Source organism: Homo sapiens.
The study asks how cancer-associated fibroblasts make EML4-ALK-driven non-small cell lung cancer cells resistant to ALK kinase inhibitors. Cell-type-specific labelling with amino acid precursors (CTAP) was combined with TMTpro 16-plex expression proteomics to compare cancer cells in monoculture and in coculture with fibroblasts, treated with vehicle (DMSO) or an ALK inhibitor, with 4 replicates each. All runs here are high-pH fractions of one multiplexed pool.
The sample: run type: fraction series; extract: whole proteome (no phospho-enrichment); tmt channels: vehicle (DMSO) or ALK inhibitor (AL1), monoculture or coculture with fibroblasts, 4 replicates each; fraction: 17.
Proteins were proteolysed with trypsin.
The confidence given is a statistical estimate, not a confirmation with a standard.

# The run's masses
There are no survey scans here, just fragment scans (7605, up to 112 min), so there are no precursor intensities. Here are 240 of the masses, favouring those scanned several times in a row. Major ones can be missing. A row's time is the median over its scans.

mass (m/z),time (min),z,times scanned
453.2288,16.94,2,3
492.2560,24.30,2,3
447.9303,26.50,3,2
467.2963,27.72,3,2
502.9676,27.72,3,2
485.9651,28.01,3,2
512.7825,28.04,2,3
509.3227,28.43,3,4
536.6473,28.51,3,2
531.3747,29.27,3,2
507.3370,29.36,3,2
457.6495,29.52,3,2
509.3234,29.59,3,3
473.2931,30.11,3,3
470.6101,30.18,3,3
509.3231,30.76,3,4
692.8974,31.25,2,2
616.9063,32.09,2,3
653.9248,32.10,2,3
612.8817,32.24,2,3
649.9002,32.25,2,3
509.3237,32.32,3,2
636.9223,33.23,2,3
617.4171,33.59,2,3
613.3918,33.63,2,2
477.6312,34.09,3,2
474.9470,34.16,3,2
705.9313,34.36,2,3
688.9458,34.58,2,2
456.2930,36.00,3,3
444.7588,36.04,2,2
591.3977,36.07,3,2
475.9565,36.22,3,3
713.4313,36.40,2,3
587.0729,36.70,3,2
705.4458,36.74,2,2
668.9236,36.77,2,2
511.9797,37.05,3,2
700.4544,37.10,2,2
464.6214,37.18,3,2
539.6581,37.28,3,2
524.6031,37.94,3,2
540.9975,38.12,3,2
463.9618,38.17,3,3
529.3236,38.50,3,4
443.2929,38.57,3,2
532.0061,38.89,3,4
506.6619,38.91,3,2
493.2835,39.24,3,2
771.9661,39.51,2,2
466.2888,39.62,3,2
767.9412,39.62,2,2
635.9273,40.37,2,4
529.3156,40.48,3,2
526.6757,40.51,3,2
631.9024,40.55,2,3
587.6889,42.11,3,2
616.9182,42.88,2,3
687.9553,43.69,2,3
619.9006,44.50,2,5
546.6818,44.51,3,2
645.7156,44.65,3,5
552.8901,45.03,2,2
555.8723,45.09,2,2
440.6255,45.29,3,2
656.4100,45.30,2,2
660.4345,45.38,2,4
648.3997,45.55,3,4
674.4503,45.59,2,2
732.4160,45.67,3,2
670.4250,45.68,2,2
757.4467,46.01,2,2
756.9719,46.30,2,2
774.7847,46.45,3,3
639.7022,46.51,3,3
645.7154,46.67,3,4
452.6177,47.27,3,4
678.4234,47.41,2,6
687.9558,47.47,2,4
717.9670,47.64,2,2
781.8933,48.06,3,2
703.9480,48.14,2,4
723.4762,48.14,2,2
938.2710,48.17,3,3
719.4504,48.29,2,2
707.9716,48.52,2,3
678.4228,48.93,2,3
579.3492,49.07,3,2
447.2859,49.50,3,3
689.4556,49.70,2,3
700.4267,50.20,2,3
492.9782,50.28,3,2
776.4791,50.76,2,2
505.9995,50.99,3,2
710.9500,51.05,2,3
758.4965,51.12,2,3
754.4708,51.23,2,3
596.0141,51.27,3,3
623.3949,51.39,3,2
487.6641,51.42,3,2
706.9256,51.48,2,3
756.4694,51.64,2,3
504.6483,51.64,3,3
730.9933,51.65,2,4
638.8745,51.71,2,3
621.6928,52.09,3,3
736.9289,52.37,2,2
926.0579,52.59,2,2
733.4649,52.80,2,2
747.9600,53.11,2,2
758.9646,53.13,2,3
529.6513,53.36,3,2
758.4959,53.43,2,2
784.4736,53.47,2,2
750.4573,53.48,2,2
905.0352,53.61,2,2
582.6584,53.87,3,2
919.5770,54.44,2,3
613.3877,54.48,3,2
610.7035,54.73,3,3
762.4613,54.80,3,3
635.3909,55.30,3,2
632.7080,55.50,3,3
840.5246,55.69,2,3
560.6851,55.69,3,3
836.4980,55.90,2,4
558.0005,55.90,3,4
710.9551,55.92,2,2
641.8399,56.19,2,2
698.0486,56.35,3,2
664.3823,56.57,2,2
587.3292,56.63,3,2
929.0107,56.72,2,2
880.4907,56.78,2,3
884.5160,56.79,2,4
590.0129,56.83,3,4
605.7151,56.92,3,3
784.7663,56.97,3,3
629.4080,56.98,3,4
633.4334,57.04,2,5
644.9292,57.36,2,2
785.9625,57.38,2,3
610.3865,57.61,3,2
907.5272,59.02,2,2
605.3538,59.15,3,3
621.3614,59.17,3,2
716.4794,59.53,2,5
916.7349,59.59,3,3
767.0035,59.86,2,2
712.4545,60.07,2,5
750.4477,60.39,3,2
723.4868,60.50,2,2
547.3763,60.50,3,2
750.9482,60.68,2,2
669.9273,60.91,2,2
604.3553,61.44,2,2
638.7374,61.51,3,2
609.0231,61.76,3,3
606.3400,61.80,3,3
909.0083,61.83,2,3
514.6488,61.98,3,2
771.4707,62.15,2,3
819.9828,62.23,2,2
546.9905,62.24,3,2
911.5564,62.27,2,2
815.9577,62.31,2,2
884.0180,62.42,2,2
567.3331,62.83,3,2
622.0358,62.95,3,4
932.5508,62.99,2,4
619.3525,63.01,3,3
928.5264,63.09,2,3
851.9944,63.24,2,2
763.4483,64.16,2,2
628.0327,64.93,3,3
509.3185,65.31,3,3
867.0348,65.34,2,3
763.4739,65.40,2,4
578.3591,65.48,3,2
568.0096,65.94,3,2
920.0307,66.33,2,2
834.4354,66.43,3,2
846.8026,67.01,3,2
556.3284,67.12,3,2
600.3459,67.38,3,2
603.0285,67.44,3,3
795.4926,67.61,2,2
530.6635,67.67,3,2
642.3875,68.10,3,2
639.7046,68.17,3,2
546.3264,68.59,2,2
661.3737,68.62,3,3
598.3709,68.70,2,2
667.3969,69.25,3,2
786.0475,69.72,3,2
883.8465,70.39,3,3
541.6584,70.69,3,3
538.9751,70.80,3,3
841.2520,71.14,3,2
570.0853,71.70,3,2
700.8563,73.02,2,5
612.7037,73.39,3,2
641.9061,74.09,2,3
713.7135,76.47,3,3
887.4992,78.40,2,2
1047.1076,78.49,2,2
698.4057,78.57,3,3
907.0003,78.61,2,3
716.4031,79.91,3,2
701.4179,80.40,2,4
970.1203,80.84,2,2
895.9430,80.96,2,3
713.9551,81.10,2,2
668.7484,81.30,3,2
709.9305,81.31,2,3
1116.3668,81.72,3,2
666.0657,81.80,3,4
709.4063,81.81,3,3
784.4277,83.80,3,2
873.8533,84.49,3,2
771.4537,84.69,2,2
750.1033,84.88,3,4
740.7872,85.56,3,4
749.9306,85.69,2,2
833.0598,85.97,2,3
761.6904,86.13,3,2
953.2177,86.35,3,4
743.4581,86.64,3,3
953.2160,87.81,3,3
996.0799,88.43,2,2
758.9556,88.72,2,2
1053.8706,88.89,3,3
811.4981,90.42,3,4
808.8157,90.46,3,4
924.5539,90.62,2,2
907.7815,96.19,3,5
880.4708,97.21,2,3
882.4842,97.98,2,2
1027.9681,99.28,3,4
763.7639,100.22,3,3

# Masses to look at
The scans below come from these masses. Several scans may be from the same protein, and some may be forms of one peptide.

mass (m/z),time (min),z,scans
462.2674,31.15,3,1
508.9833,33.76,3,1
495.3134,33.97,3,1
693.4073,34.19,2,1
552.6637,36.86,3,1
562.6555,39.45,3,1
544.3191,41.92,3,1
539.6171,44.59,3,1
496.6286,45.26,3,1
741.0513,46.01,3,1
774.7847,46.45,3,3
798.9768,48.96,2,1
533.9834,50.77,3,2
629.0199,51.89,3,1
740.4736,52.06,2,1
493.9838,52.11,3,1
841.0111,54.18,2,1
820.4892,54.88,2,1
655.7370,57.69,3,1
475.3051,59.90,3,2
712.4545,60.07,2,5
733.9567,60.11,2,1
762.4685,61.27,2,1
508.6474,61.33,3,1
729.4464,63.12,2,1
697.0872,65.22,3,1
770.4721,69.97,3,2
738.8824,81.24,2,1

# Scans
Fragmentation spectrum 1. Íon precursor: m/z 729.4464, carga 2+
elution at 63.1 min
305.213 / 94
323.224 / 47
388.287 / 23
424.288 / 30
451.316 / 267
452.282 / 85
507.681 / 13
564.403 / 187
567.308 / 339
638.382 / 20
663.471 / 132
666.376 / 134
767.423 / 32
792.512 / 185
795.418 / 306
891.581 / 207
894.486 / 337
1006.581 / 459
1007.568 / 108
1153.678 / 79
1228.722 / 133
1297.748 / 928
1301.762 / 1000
Peak identities: {"567.31": "b2+", "894.49": "b5+", "795.42": "b4+", "451.32": "y1+", "891.58": "y5+", "564.40": "y2+", "792.51": "y4+", "666.38": "b3+", "663.47": "y3+", "1007.57": "b6+", "305.21": "tag ion", "452.28": "b1+", "767.42": "a4+", "424.29": "a1+", "638.38": "a3+"}
Call: [+304.2071]-FDVEVLK[+304.2071] [firm]
Source protein: Inverted formin-2 (INF2, Q27J81)

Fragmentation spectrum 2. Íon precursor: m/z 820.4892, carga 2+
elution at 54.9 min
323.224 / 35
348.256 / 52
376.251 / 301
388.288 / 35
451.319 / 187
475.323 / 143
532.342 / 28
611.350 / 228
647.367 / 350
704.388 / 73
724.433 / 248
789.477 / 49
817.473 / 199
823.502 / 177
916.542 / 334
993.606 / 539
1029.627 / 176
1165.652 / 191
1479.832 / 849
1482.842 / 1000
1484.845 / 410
Peak identities: {"993.61": "y6+", "647.37": "b4+", "916.54": "b7+", "376.25": "b1+", "724.43": "y3+", "611.35": "y2+", "817.47": "b6+", "1165.65": "y8+", "451.32": "y1+", "823.50": "y4+", "1029.63": "b8+", "475.32": "b2+", "704.39": "b5+", "348.26": "a1+", "789.48": "a6+", "532.34": "b3+"}
Call: [+304.2071]-AVGDGIVLC[+57.0215]K[+304.2071] [firm]
Source protein: Plastin-3 (PLS3, P13797) (or a close relative)

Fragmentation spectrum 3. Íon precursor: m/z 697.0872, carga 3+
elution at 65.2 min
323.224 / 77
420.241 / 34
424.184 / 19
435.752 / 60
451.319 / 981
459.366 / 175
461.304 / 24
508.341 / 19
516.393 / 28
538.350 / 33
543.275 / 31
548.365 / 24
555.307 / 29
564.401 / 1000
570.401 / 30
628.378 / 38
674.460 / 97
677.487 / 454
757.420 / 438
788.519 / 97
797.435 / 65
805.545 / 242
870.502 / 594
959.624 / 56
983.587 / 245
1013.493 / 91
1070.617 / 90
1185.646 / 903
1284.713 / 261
Peak identities: {"564.40": "y2+", "451.32": "y1+", "1185.65": "b11+", "870.50": "b8+", "677.49": "y3+", "757.42": "b7+", "1284.71": "b12+", "983.59": "b9+", "805.55": "y4+", "788.52": "y4-NH3+", "1070.62": "b10+", "435.75": "b8++", "628.38": "b6+"}
Call: ISRGTIEILSDVQLIK[+304.2071] [firm]
Source protein: Putative ribosomal protein uL10-like (RPLP0P6, Q8NHW5) (or a close relative)

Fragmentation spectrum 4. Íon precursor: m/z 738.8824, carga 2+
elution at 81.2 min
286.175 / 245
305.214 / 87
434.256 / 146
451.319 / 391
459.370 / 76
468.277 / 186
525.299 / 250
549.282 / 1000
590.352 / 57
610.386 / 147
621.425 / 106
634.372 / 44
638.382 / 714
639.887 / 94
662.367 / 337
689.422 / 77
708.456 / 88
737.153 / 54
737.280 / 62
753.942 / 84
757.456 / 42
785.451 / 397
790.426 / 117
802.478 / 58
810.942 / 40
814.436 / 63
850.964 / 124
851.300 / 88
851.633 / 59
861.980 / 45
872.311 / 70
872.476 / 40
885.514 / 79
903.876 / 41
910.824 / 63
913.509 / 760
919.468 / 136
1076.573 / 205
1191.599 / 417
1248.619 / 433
Peak identities: {"913.51": "b5+", "638.38": "b3+", "1248.62": "b8+", "1191.60": "b7+", "785.45": "b4+", "525.30": "b2+", "286.18": "y3+", "1076.57": "b6+", "468.28": "b1+", "610.39": "a3+", "305.21": "tag ion", "885.51": "a5+", "757.46": "a4+"}
Call: [+304.2071]-YGIFQYDGPL [good]
Source protein: Damage-control phosphatase ARMT1 (ARMT1, Q9H993)

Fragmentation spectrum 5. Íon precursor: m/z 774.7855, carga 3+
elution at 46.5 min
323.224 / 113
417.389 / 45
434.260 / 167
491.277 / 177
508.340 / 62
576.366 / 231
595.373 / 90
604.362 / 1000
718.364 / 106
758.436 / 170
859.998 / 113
Peak identities: {"604.36": "b3+", "576.37": "a3+", "491.28": "b2+", "758.44": "y4+", "434.26": "b1+", "860.00": "y12++", "595.37": "y3+", "508.34": "y2+"}
Call: [+304.2071]-EGIPPQQQRLIYSGK[+304.2071] [good]
Source protein: Ubiquitin-like protein NEDD8 (NEDD8, Q15843)

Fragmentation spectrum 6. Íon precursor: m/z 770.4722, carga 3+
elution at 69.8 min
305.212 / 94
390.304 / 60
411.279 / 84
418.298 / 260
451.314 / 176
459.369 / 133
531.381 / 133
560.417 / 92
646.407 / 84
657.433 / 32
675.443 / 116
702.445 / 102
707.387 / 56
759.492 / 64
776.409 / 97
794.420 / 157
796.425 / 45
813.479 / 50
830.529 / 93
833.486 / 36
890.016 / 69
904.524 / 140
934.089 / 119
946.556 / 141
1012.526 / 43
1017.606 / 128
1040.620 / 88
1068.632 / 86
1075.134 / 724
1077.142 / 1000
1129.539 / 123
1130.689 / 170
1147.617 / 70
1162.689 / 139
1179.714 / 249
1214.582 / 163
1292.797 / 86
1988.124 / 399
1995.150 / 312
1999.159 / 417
Peak identities: {"418.30": "b1+", "1179.71": "y7+", "451.31": "y1+", "1130.69": "b8+", "946.56": "y14++", "904.52": "b6+", "1162.69": "y7-NH3+", "531.38": "b2+", "1017.61": "b7+", "702.45": "b4+", "305.21": "tag ion", "1292.80": "y8+", "890.02": "y13++", "390.30": "a1+", "813.48": "y4+", "833.49": "b5+"}
Call: [+304.2071]-LIGNMALLPIRSQFK[+304.2071] [firm]
Source protein: Actin-related protein 2/3 complex subunit 3 (ARPC3, O15145)

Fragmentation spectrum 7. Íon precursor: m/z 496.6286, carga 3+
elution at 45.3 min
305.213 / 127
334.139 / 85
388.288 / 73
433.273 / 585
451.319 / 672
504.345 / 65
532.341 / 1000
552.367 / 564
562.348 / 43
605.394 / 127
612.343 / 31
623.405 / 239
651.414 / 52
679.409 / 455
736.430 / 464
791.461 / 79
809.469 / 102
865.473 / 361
Peak identities: {"532.34": "b2+", "451.32": "y1+", "433.27": "b1+", "552.37": "y2+", "736.43": "b4+", "679.41": "b3+", "865.47": "b5+", "623.41": "y3+", "605.39": "y3-H2O+", "305.21": "tag ion", "809.47": "y5+", "334.14": "int FGE", "791.46": "y5-H2O+", "504.35": "a2+", "651.41": "a3+"}
Call: [+304.2071]-QVFGEATK[+304.2071] [firm]
Source protein: Cathepsin D (CTSD, P07339)

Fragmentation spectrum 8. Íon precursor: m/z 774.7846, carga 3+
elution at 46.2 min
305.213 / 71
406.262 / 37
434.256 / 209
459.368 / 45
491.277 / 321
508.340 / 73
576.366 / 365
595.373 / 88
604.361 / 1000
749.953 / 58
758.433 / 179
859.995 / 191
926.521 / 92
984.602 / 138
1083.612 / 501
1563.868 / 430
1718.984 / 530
Same precursor as scan 5 and at about the same time. Shared peaks include that scan's b1+, b2+, b3+, y2+, y3+, y4+ and y12++.
Peak identities: {"604.36": "b3+", "1718.98": "y12+", "576.37": "a3+", "491.28": "b2+", "434.26": "b1+", "860.00": "y12++", "758.43": "y4+", "984.60": "y6+", "926.52": "b6+", "595.37": "y3+", "508.34": "y2+", "305.21": "tag ion", "406.26": "a1+"}
Call: [+304.2071]-EGIPPQQQRLIYSGK[+304.2071] [firm]
Source protein: Ubiquitin-like protein NEDD8 (NEDD8, Q15843)

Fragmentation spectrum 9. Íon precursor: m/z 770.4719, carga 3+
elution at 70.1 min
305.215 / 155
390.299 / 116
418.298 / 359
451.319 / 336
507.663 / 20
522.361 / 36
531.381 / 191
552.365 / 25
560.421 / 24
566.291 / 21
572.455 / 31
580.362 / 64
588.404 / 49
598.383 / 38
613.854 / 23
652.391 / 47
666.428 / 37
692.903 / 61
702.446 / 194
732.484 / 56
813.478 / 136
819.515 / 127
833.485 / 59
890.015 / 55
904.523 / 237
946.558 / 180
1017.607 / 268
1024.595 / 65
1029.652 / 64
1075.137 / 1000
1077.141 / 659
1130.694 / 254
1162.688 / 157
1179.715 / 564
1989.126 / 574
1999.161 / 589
Same precursor as scan 6 and at about the same time. Shared peaks include scan 6's b6+, b7+, b8+, y1+, y4+, y7+, y13++ and y14++.
Peak identities: {"1179.72": "y7+", "418.30": "b1+", "451.32": "y1+", "1017.61": "b7+", "1130.69": "b8+", "904.52": "b6+", "702.45": "b4+", "531.38": "b2+", "946.56": "y14++", "1162.69": "y7-NH3+", "305.22": "tag ion", "813.48": "y4+", "390.30": "a1+", "833.49": "b5+", "890.02": "y13++", "588.40": "b3+", "598.38": "y2+"}
Call: [+304.2071]-LIGNMALLPIRSQFK[+304.2071] [firm]
Source protein: Actin-related protein 2/3 complex subunit 3 (ARPC3, O15145)

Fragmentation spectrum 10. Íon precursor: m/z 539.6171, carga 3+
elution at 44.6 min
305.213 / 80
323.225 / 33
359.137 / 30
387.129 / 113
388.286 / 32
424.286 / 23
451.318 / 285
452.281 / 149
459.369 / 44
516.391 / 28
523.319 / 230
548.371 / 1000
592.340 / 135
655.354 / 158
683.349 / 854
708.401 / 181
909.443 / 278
Peak identities: {"548.37": "y2+", "683.35": "b3+", "451.32": "y1+", "909.44": "b5+", "523.32": "b2+", "708.40": "y3+", "655.35": "a3+", "452.28": "b1+", "305.21": "tag ion", "424.29": "a1+"}
Call: [+304.2071]-FAC[+57.0215]PEC[+57.0215]PK[+304.2071] [firm]
Source protein: Transcription factor Sp1 (SP1, P08047)

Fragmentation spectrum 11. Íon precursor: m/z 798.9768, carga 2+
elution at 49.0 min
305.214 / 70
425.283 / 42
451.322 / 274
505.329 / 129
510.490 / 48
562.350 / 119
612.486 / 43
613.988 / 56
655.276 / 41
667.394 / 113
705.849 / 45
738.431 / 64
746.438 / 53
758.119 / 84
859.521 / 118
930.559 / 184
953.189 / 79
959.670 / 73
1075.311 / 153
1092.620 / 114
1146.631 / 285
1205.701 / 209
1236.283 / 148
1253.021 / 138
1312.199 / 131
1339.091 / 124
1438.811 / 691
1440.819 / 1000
Peak identities: {"1146.63": "b9+", "451.32": "y1+", "1205.70": "y9+", "930.56": "b7+", "505.33": "b2+", "562.35": "b3+", "859.52": "b6+", "1092.62": "y8+", "667.39": "y3+", "305.21": "tag ion", "738.43": "y4+", "746.44": "b5+"}
Call: [+304.2071]-SLGPSLATDK[+304.2071] [firm]
Source protein: Thioredoxin-related transmembrane protein 1 (TMX1, Q9H3N1)

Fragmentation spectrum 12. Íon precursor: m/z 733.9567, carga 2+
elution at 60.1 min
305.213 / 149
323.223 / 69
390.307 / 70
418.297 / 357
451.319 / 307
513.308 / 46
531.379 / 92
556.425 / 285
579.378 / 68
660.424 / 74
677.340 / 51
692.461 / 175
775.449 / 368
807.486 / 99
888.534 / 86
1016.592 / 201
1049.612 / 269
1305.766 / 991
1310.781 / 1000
Peak identities: {"775.45": "b4+", "418.30": "b1+", "451.32": "y1+", "1049.61": "y6+", "1016.59": "b6+", "692.46": "y3+", "305.21": "tag ion", "807.49": "y4+", "531.38": "b2+", "888.53": "b5+", "660.42": "b3+", "390.31": "a1+", "579.38": "y2+"}
Call: [+304.2071]-LLEDLQK[+304.2071] [speculative]; else [+304.2071]-ILEDLQK[+304.2071] [speculative]; else [+304.2071]-ILEDIQK[+304.2071] [speculative]; else [+304.2071]-LLEDIQK[+304.2071] [speculative]
The I/L forms fit the peaks equally well.
Source protein: Long-chain-fatty-acid--CoA ligase 5 (ACSL5, Q9ULC5) (or a close relative), if the peptide is right

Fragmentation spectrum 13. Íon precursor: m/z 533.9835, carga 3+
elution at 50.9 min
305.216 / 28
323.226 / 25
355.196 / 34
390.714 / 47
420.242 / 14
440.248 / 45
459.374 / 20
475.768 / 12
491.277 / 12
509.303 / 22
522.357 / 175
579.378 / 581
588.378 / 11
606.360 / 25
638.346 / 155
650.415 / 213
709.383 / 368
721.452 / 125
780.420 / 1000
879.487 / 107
Peak identities: {"780.42": "b5+", "579.38": "y3+", "709.38": "b4+", "650.42": "y4+", "522.36": "y2+", "638.35": "b3+", "721.45": "y5+", "879.49": "b6+", "305.22": "tag ion", "509.30": "b2+"}
Call: [+304.2071]-GFEAAVAAGAK[+304.2071] [firm]
Source protein: Hydroxymethylglutaryl-CoA lyase, mitochondrial (HMGCL, P35914)

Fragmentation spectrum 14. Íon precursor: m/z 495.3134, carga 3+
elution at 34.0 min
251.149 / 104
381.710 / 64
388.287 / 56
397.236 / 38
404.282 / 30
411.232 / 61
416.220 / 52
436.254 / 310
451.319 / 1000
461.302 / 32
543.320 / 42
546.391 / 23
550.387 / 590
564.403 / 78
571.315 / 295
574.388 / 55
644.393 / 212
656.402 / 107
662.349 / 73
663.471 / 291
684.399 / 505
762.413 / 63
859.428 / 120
Peak identities: {"451.32": "y1+", "550.39": "y2+", "684.40": "b3+", "571.32": "b2+", "663.47": "y3+", "656.40": "a3+", "251.15": "int HL", "411.23": "b4++", "543.32": "a2+"}
Call: [+304.2071]-EHLHIVK[+304.2071] [firm]
Source protein: Protein ERGIC-53 (LMAN1, P49257)

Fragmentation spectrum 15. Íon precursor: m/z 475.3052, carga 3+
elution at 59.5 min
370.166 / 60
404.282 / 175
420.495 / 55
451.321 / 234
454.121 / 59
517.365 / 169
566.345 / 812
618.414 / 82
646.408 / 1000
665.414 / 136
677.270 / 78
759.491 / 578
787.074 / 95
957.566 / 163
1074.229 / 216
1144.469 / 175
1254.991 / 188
Peak identities: {"646.41": "b3+", "566.35": "y2+", "759.49": "b4+", "451.32": "y1+", "404.28": "b1+", "517.37": "b2+", "665.41": "y3+", "618.41": "a3+"}
Call: [+304.2071]-VIELVDK[+304.2071] [firm]
Source protein: Mitochondrial proton/calcium exchanger protein (LETM1, O95202)

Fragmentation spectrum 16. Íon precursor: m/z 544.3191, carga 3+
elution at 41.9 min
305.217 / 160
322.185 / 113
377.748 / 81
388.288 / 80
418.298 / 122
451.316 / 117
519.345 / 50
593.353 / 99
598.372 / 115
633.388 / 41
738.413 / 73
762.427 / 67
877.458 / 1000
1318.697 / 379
Peak identities: {"877.46": "b5+", "418.30": "b1+", "451.32": "y1+", "377.75": "y3++", "762.43": "b4+", "519.35": "b2+", "633.39": "b3+"}
Call: [+304.2071]-LTNEDFRK[+304.2071] [firm]
Source protein: Protein Red (IK, Q13123)

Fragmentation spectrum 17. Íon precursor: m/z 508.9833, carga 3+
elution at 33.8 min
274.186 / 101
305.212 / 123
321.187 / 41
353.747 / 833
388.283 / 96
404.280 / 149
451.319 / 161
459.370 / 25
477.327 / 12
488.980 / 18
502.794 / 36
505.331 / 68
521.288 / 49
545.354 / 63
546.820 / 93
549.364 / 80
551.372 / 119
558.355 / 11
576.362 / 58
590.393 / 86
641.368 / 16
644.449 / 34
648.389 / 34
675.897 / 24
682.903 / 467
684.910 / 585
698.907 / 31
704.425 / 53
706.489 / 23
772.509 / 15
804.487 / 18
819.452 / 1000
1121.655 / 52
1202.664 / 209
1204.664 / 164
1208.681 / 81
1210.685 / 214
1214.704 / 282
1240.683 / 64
Peak identities: {"819.45": "b5+", "353.75": "y3++", "451.32": "y1+", "404.28": "b1+", "305.21": "tag ion", "590.39": "y2-NH3+", "505.33": "b2+", "576.36": "b3+", "704.43": "b4+", "1121.66": "y7+", "706.49": "y3+", "804.49": "y4-NH3+", "558.36": "b3-H2O+"}
Call: [+304.2071]-VTAQDVRK[+304.2071] [firm]
Source protein: Moesin (MSN, P26038)

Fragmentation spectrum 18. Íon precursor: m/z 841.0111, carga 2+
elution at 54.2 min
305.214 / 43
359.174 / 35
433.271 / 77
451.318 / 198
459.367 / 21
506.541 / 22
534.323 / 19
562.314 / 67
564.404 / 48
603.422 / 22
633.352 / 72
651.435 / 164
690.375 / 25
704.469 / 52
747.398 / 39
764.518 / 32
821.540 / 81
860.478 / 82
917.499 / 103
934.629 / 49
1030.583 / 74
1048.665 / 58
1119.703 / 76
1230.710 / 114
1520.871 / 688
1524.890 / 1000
Peak identities: {"451.32": "y1+", "651.44": "y3+", "1230.71": "b10+", "917.50": "b7+", "860.48": "b6+", "821.54": "y5+", "433.27": "b1+", "1119.70": "y9+", "1030.58": "b8+", "633.35": "b3+", "562.31": "b2+", "1048.67": "y8+", "934.63": "y6+", "564.40": "y2+", "305.21": "tag ion", "747.40": "b5+", "764.52": "y4+", "690.38": "b4+", "534.32": "a2+"}
Call: [+304.2071]-QEAGGLGISIK[+304.2071] [firm]
Source protein: Beta-2-syntrophin (SNTB2, Q13425)

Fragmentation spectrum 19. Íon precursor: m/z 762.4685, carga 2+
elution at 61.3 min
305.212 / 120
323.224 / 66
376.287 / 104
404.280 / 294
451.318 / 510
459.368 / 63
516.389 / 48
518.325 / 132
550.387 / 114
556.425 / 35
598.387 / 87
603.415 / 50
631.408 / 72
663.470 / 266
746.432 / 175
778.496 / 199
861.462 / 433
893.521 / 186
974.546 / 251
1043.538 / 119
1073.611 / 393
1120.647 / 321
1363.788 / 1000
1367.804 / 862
Peak identities: {"451.32": "y1+", "861.46": "b5+", "1073.61": "b7+", "1120.65": "y7+", "404.28": "b1+", "663.47": "y3+", "974.55": "b6+", "778.50": "y4+", "893.52": "y5+", "746.43": "b4+", "518.33": "b2+", "305.21": "tag ion", "550.39": "y2+", "376.29": "a1+", "631.41": "b3+", "603.42": "a3+"}
Call: [+304.2071]-VNIDDLVK[+304.2071] [firm]
Source protein: Mitochondrial proton/calcium exchanger protein (LETM1, O95202)

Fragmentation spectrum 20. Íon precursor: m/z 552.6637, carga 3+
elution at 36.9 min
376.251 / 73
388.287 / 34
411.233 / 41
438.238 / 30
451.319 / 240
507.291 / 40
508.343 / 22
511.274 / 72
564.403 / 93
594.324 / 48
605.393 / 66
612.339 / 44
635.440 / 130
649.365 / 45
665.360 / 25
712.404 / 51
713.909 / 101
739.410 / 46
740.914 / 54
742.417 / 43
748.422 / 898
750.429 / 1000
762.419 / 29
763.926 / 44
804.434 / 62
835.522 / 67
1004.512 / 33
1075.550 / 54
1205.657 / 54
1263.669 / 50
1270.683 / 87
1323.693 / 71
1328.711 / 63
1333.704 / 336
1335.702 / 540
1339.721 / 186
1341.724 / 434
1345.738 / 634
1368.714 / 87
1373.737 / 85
Peak identities: {"451.32": "y1+", "635.44": "y3+", "564.40": "y2+", "376.25": "b1+", "511.27": "b7++", "835.52": "y5+", "804.43": "b5-NH3+", "1205.66": "b9+", "1075.55": "b8-NH3+", "594.32": "b3+", "411.23": "b5++", "507.29": "b2+", "1004.51": "b7-NH3+", "438.24": "b6-NH3++", "665.36": "b4+"}
Call: [+304.2071]-AMSARAEAIK[+304.2071] [firm]
Source protein: Large ribosomal subunit protein eL29 (RPL29, P47914)

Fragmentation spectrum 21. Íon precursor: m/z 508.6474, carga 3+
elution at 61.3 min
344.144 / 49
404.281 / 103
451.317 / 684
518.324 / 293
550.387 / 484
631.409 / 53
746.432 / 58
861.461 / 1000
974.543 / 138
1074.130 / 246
Same neutral mass as scan 19, in a different charge state and at about the same time. Recurring here: that scan's b1+, b2+, b3+, b4+, b5+, b6+, y1+ and y2+.
Peak identities: {"861.46": "b5+", "451.32": "y1+", "550.39": "y2+", "518.32": "b2+", "974.54": "b6+", "404.28": "b1+", "746.43": "b4+", "631.41": "b3+", "344.14": "int IDD"}
Call: [+304.2071]-VNIDDLVK[+304.2071] [firm]
Source protein: Mitochondrial proton/calcium exchanger protein (LETM1, O95202)

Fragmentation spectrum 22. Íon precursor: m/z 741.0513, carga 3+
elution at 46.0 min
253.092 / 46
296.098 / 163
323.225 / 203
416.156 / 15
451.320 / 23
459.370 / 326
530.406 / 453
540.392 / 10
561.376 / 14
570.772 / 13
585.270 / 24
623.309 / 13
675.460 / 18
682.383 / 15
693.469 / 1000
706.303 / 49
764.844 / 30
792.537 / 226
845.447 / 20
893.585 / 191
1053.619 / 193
Peak identities: nothing assigned
Call: not identified

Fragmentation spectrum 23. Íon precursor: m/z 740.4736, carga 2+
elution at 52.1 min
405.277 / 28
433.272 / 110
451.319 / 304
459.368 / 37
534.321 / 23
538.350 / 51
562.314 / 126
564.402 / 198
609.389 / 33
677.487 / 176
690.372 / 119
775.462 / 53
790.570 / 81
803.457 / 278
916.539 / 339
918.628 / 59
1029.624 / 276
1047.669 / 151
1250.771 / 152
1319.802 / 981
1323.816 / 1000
Peak identities: {"916.54": "b5+", "451.32": "y1+", "803.46": "b4+", "1029.62": "b6+", "564.40": "y2+", "677.49": "y3+", "1047.67": "y6+", "562.31": "b2+", "690.37": "b3+", "433.27": "b1+", "790.57": "y4+", "918.63": "y5+", "775.46": "a4+", "405.28": "a1+", "534.32": "a2+"}
Call: [+304.2071]-QEQLLLK[+304.2071] [firm]
Source protein: Signal transducer and activator of transcription 1-alpha/beta (STAT1, P42224)

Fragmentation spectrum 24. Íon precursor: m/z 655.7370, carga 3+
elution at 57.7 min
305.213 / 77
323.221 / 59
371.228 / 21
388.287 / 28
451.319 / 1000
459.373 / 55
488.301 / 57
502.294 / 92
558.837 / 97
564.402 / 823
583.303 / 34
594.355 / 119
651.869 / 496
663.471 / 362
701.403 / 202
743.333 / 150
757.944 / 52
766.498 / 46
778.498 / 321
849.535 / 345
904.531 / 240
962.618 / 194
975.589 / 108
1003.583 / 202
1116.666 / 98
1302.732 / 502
Peak identities: {"451.32": "y1+", "564.40": "y2+", "1302.73": "b9+", "651.87": "b9++", "663.47": "y3+", "849.54": "y5+", "778.50": "y4+", "701.40": "b10++", "1003.58": "b6+", "962.62": "y6+", "594.36": "b8++", "975.59": "a6+", "1116.67": "b7+", "558.84": "b7++", "502.29": "b6++", "305.21": "tag ion", "757.94": "b11++"}
Call: [+304.2071]-REVNTVLADVIK[+304.2071] [firm]
Source protein: VPS35 endosomal protein-sorting factor-like (VPS35L, Q7Z3J2)

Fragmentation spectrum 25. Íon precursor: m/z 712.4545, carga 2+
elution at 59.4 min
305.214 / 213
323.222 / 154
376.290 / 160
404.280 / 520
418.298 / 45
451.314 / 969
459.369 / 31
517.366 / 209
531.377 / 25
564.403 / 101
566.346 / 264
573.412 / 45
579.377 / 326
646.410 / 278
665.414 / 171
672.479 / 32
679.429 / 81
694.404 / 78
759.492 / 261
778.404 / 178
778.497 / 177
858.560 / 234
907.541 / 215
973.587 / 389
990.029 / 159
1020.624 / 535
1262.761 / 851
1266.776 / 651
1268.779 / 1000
The same neutral mass as scan 15, in a different charge state and at about the same time. Shared peaks include that scan's b1+, b2+, b3+, b4+, y2+ and y3+.
Peak identities: {"1020.62": "y6+", "404.28": "b1+", "973.59": "b6+", "646.41": "b3+", "566.35": "y2+", "759.49": "b4+", "858.56": "b5+", "907.54": "y5+", "305.21": "tag ion", "517.37": "b2+", "778.50": "y4+", "665.41": "y3+", "376.29": "a1+"}
Call: [+304.2071]-VIELVDK[+304.2071] [firm]
Source protein: Mitochondrial proton/calcium exchanger protein (LETM1, O95202)

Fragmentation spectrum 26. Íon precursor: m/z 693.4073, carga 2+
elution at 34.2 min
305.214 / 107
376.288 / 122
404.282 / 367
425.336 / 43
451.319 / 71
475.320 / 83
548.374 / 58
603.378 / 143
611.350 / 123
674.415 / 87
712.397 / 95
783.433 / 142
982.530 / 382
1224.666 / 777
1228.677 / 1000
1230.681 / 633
Peak identities: {"982.53": "y6+", "404.28": "b1+", "603.38": "b3+", "783.43": "y4+", "611.35": "y2+", "376.29": "a1+", "305.21": "tag ion", "712.40": "y3+", "674.42": "b4+", "475.32": "b2+", "451.32": "y1+"}
Call: [+304.2071]-VAQATC[+57.0215]K[+304.2071] [firm]
Source protein: Hydroxymethylglutaryl-CoA lyase, mitochondrial (HMGCL, P35914)

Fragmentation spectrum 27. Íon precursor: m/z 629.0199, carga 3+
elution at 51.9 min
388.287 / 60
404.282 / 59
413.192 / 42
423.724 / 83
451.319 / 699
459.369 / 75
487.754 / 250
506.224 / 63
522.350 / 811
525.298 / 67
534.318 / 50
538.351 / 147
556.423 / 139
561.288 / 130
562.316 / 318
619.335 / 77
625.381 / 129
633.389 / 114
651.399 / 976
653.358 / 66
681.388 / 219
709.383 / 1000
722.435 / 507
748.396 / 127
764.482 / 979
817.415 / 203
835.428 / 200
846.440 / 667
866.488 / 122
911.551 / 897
Peak identities: {"709.38": "b3+", "764.48": "y4+", "651.40": "y3+", "911.55": "y5+", "451.32": "y1+", "846.44": "b4+", "562.32": "b2+", "487.75": "b5++", "681.39": "a3+", "561.29": "b6++", "633.39": "y3-H2O+", "423.72": "b4++", "534.32": "a2+", "413.19": "int QFH"}
Call: [+304.2071]-EQFHQFLEAK[+304.2071] [firm]
Source protein: tRNA-dihydrouridine(47) synthase [NAD(P)(+)]-like (DUS3L, Q96G46)

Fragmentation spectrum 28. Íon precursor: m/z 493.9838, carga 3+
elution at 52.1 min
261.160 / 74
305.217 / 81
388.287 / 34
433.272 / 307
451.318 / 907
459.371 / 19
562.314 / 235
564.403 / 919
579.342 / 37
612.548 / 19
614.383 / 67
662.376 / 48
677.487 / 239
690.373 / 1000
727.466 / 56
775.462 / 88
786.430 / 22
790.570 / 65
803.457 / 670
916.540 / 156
The same neutral mass as scan 23, in a different charge state and at about the same time. The peaks in common include scan 23's b2+, b3+, b4+, b5+, y1+, y2+, y3+ and y4+.
Peak identities: {"690.37": "b3+", "564.40": "y2+", "451.32": "y1+", "803.46": "b4+", "433.27": "b1+", "677.49": "y3+", "562.31": "b2+", "916.54": "b5+", "775.46": "a4+", "790.57": "y4+", "662.38": "a3+", "786.43": "b4-NH3+"}
Call: [+304.2071]-QEQLLLK[+304.2071] [firm]
Source protein: Signal transducer and activator of transcription 1-alpha/beta (STAT1, P42224)

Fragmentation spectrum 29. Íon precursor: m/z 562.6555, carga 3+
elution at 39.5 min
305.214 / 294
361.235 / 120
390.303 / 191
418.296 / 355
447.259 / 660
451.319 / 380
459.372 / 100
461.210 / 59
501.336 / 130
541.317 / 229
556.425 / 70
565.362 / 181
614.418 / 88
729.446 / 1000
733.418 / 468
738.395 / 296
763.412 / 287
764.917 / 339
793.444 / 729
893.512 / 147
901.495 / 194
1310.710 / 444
Peak identities: {"729.45": "b4-CH4SO+", "793.44": "b4+", "447.26": "y5++", "451.32": "y1+", "418.30": "b1+", "305.21": "tag ion", "901.50": "b6-CH4SO+", "390.30": "a1+", "565.36": "y2+", "893.51": "y5+", "501.34": "b2-CH4SO+", "361.24": "y3++", "614.42": "b3-CH4SO+"}
Call: [+304.2071]-LM[+15.9949]LDGDRNK[+304.2071] [firm]
Source protein: Plastin-3 (PLS3, P13797)

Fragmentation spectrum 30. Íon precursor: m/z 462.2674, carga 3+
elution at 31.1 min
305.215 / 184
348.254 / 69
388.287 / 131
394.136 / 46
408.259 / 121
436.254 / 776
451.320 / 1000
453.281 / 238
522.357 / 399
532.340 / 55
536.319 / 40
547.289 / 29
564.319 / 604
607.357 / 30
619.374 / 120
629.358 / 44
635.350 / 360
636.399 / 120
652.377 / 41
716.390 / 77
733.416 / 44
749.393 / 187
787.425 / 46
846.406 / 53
Peak identities: {"451.32": "y1+", "436.25": "b1+", "522.36": "y2+", "635.35": "b3+", "749.39": "b4+", "305.22": "tag ion", "408.26": "a1+", "636.40": "y3+", "619.37": "y3-NH3+", "846.41": "b5-NH3+", "733.42": "y4-NH3+", "536.32": "a2+", "607.36": "a3+", "547.29": "b2-NH3+"}
Call: [+304.2071]-MQANNAK[+304.2071] [firm]
Source protein: Large ribosomal subunit protein eL29 (RPL29, P47914)

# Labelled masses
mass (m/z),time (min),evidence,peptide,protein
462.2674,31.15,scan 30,[+304.2071]-MQANNAK[+304.2071],RPL29
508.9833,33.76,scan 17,[+304.2071]-VTAQDVRK[+304.2071],MSN
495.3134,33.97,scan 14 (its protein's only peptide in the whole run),[+304.2071]-EHLHIVK[+304.2071],LMAN1 (rests on one peptide)
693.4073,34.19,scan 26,[+304.2071]-VAQATC[+57.0215]K[+304.2071],HMGCL
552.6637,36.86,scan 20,[+304.2071]-AMSARAEAIK[+304.2071],RPL29
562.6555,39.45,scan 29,[+304.2071]-LM[+15.9949]LDGDRNK[+304.2071],PLS3
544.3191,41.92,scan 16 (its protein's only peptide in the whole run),[+304.2071]-LTNEDFRK[+304.2071],IK (rests on one peptide)
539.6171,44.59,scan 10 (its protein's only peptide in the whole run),[+304.2071]-FAC[+57.0215]PEC[+57.0215]PK[+304.2071],SP1 (rests on one peptide)
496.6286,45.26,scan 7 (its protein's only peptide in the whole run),[+304.2071]-QVFGEATK[+304.2071],CTSD (rests on one peptide)
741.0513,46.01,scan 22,not assigned,-
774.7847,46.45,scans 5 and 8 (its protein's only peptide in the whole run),[+304.2071]-EGIPPQQQRLIYSGK[+304.2071],NEDD8 (rests on one peptide)
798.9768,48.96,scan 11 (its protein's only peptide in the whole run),[+304.2071]-SLGPSLATDK[+304.2071],TMX1 (rests on one peptide)
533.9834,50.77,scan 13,[+304.2071]-GFEAAVAAGAK[+304.2071],HMGCL
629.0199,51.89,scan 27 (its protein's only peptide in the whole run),[+304.2071]-EQFHQFLEAK[+304.2071],DUS3L (rests on one peptide)
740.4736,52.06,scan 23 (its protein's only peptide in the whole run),[+304.2071]-QEQLLLK[+304.2071],STAT1 (rests on one peptide)
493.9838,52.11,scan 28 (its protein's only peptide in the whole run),[+304.2071]-QEQLLLK[+304.2071],STAT1 (rests on one peptide)
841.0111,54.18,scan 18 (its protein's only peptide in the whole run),[+304.2071]-QEAGGLGISIK[+304.2071],SNTB2 (rests on one peptide)
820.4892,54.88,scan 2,[+304.2071]-AVGDGIVLC[+57.0215]K[+304.2071],PLS3 (or a close relative)
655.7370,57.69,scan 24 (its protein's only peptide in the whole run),[+304.2071]-REVNTVLADVIK[+304.2071],VPS35L (rests on one peptide)
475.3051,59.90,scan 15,[+304.2071]-VIELVDK[+304.2071],LETM1
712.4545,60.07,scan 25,[+304.2071]-VIELVDK[+304.2071],LETM1
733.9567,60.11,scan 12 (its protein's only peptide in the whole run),[+304.2071]-LLEDLQK[+304.2071] (only a guess),"ACSL5 (or a close relative), if the peptide is right (rests on one peptide)"
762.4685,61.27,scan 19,[+304.2071]-VNIDDLVK[+304.2071],LETM1
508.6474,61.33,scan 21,[+304.2071]-VNIDDLVK[+304.2071],LETM1
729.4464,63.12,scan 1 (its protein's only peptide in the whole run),[+304.2071]-FDVEVLK[+304.2071],INF2 (rests on one peptide)
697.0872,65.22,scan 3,ISRGTIEILSDVQLIK[+304.2071],RPLP0P6 (or a close relative)
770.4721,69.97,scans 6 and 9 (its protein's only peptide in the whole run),[+304.2071]-LIGNMALLPIRSQFK[+304.2071],ARPC3 (rests on one peptide)
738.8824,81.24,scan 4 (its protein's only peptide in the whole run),[+304.2071]-YGIFQYDGPL,ARMT1 (rests on one peptide)

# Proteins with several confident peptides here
- Scans 2 and 29: 2 peptides of Plastin-3 (PLS3, P13797). These scans cover residues 60-68 and 159-168 of its 630 residues. 1 of the peptides could also come from a close relative.
- Scans 13 and 26: 2 peptides of Hydroxymethylglutaryl-CoA lyase, mitochondrial (HMGCL, P35914). These scans cover residues 112-122 and 318-324 of its 325 residues.
- Scans 15, 19, 21 and 25: 2 peptides of Mitochondrial proton/calcium exchanger protein (LETM1, O95202). These scans cover residues 683-697 of its 739 residues.
- Scans 20 and 30: 2 peptides of Large ribosomal subunit protein eL29 (RPL29, P47914). These scans cover residues 57-73 of its 159 residues.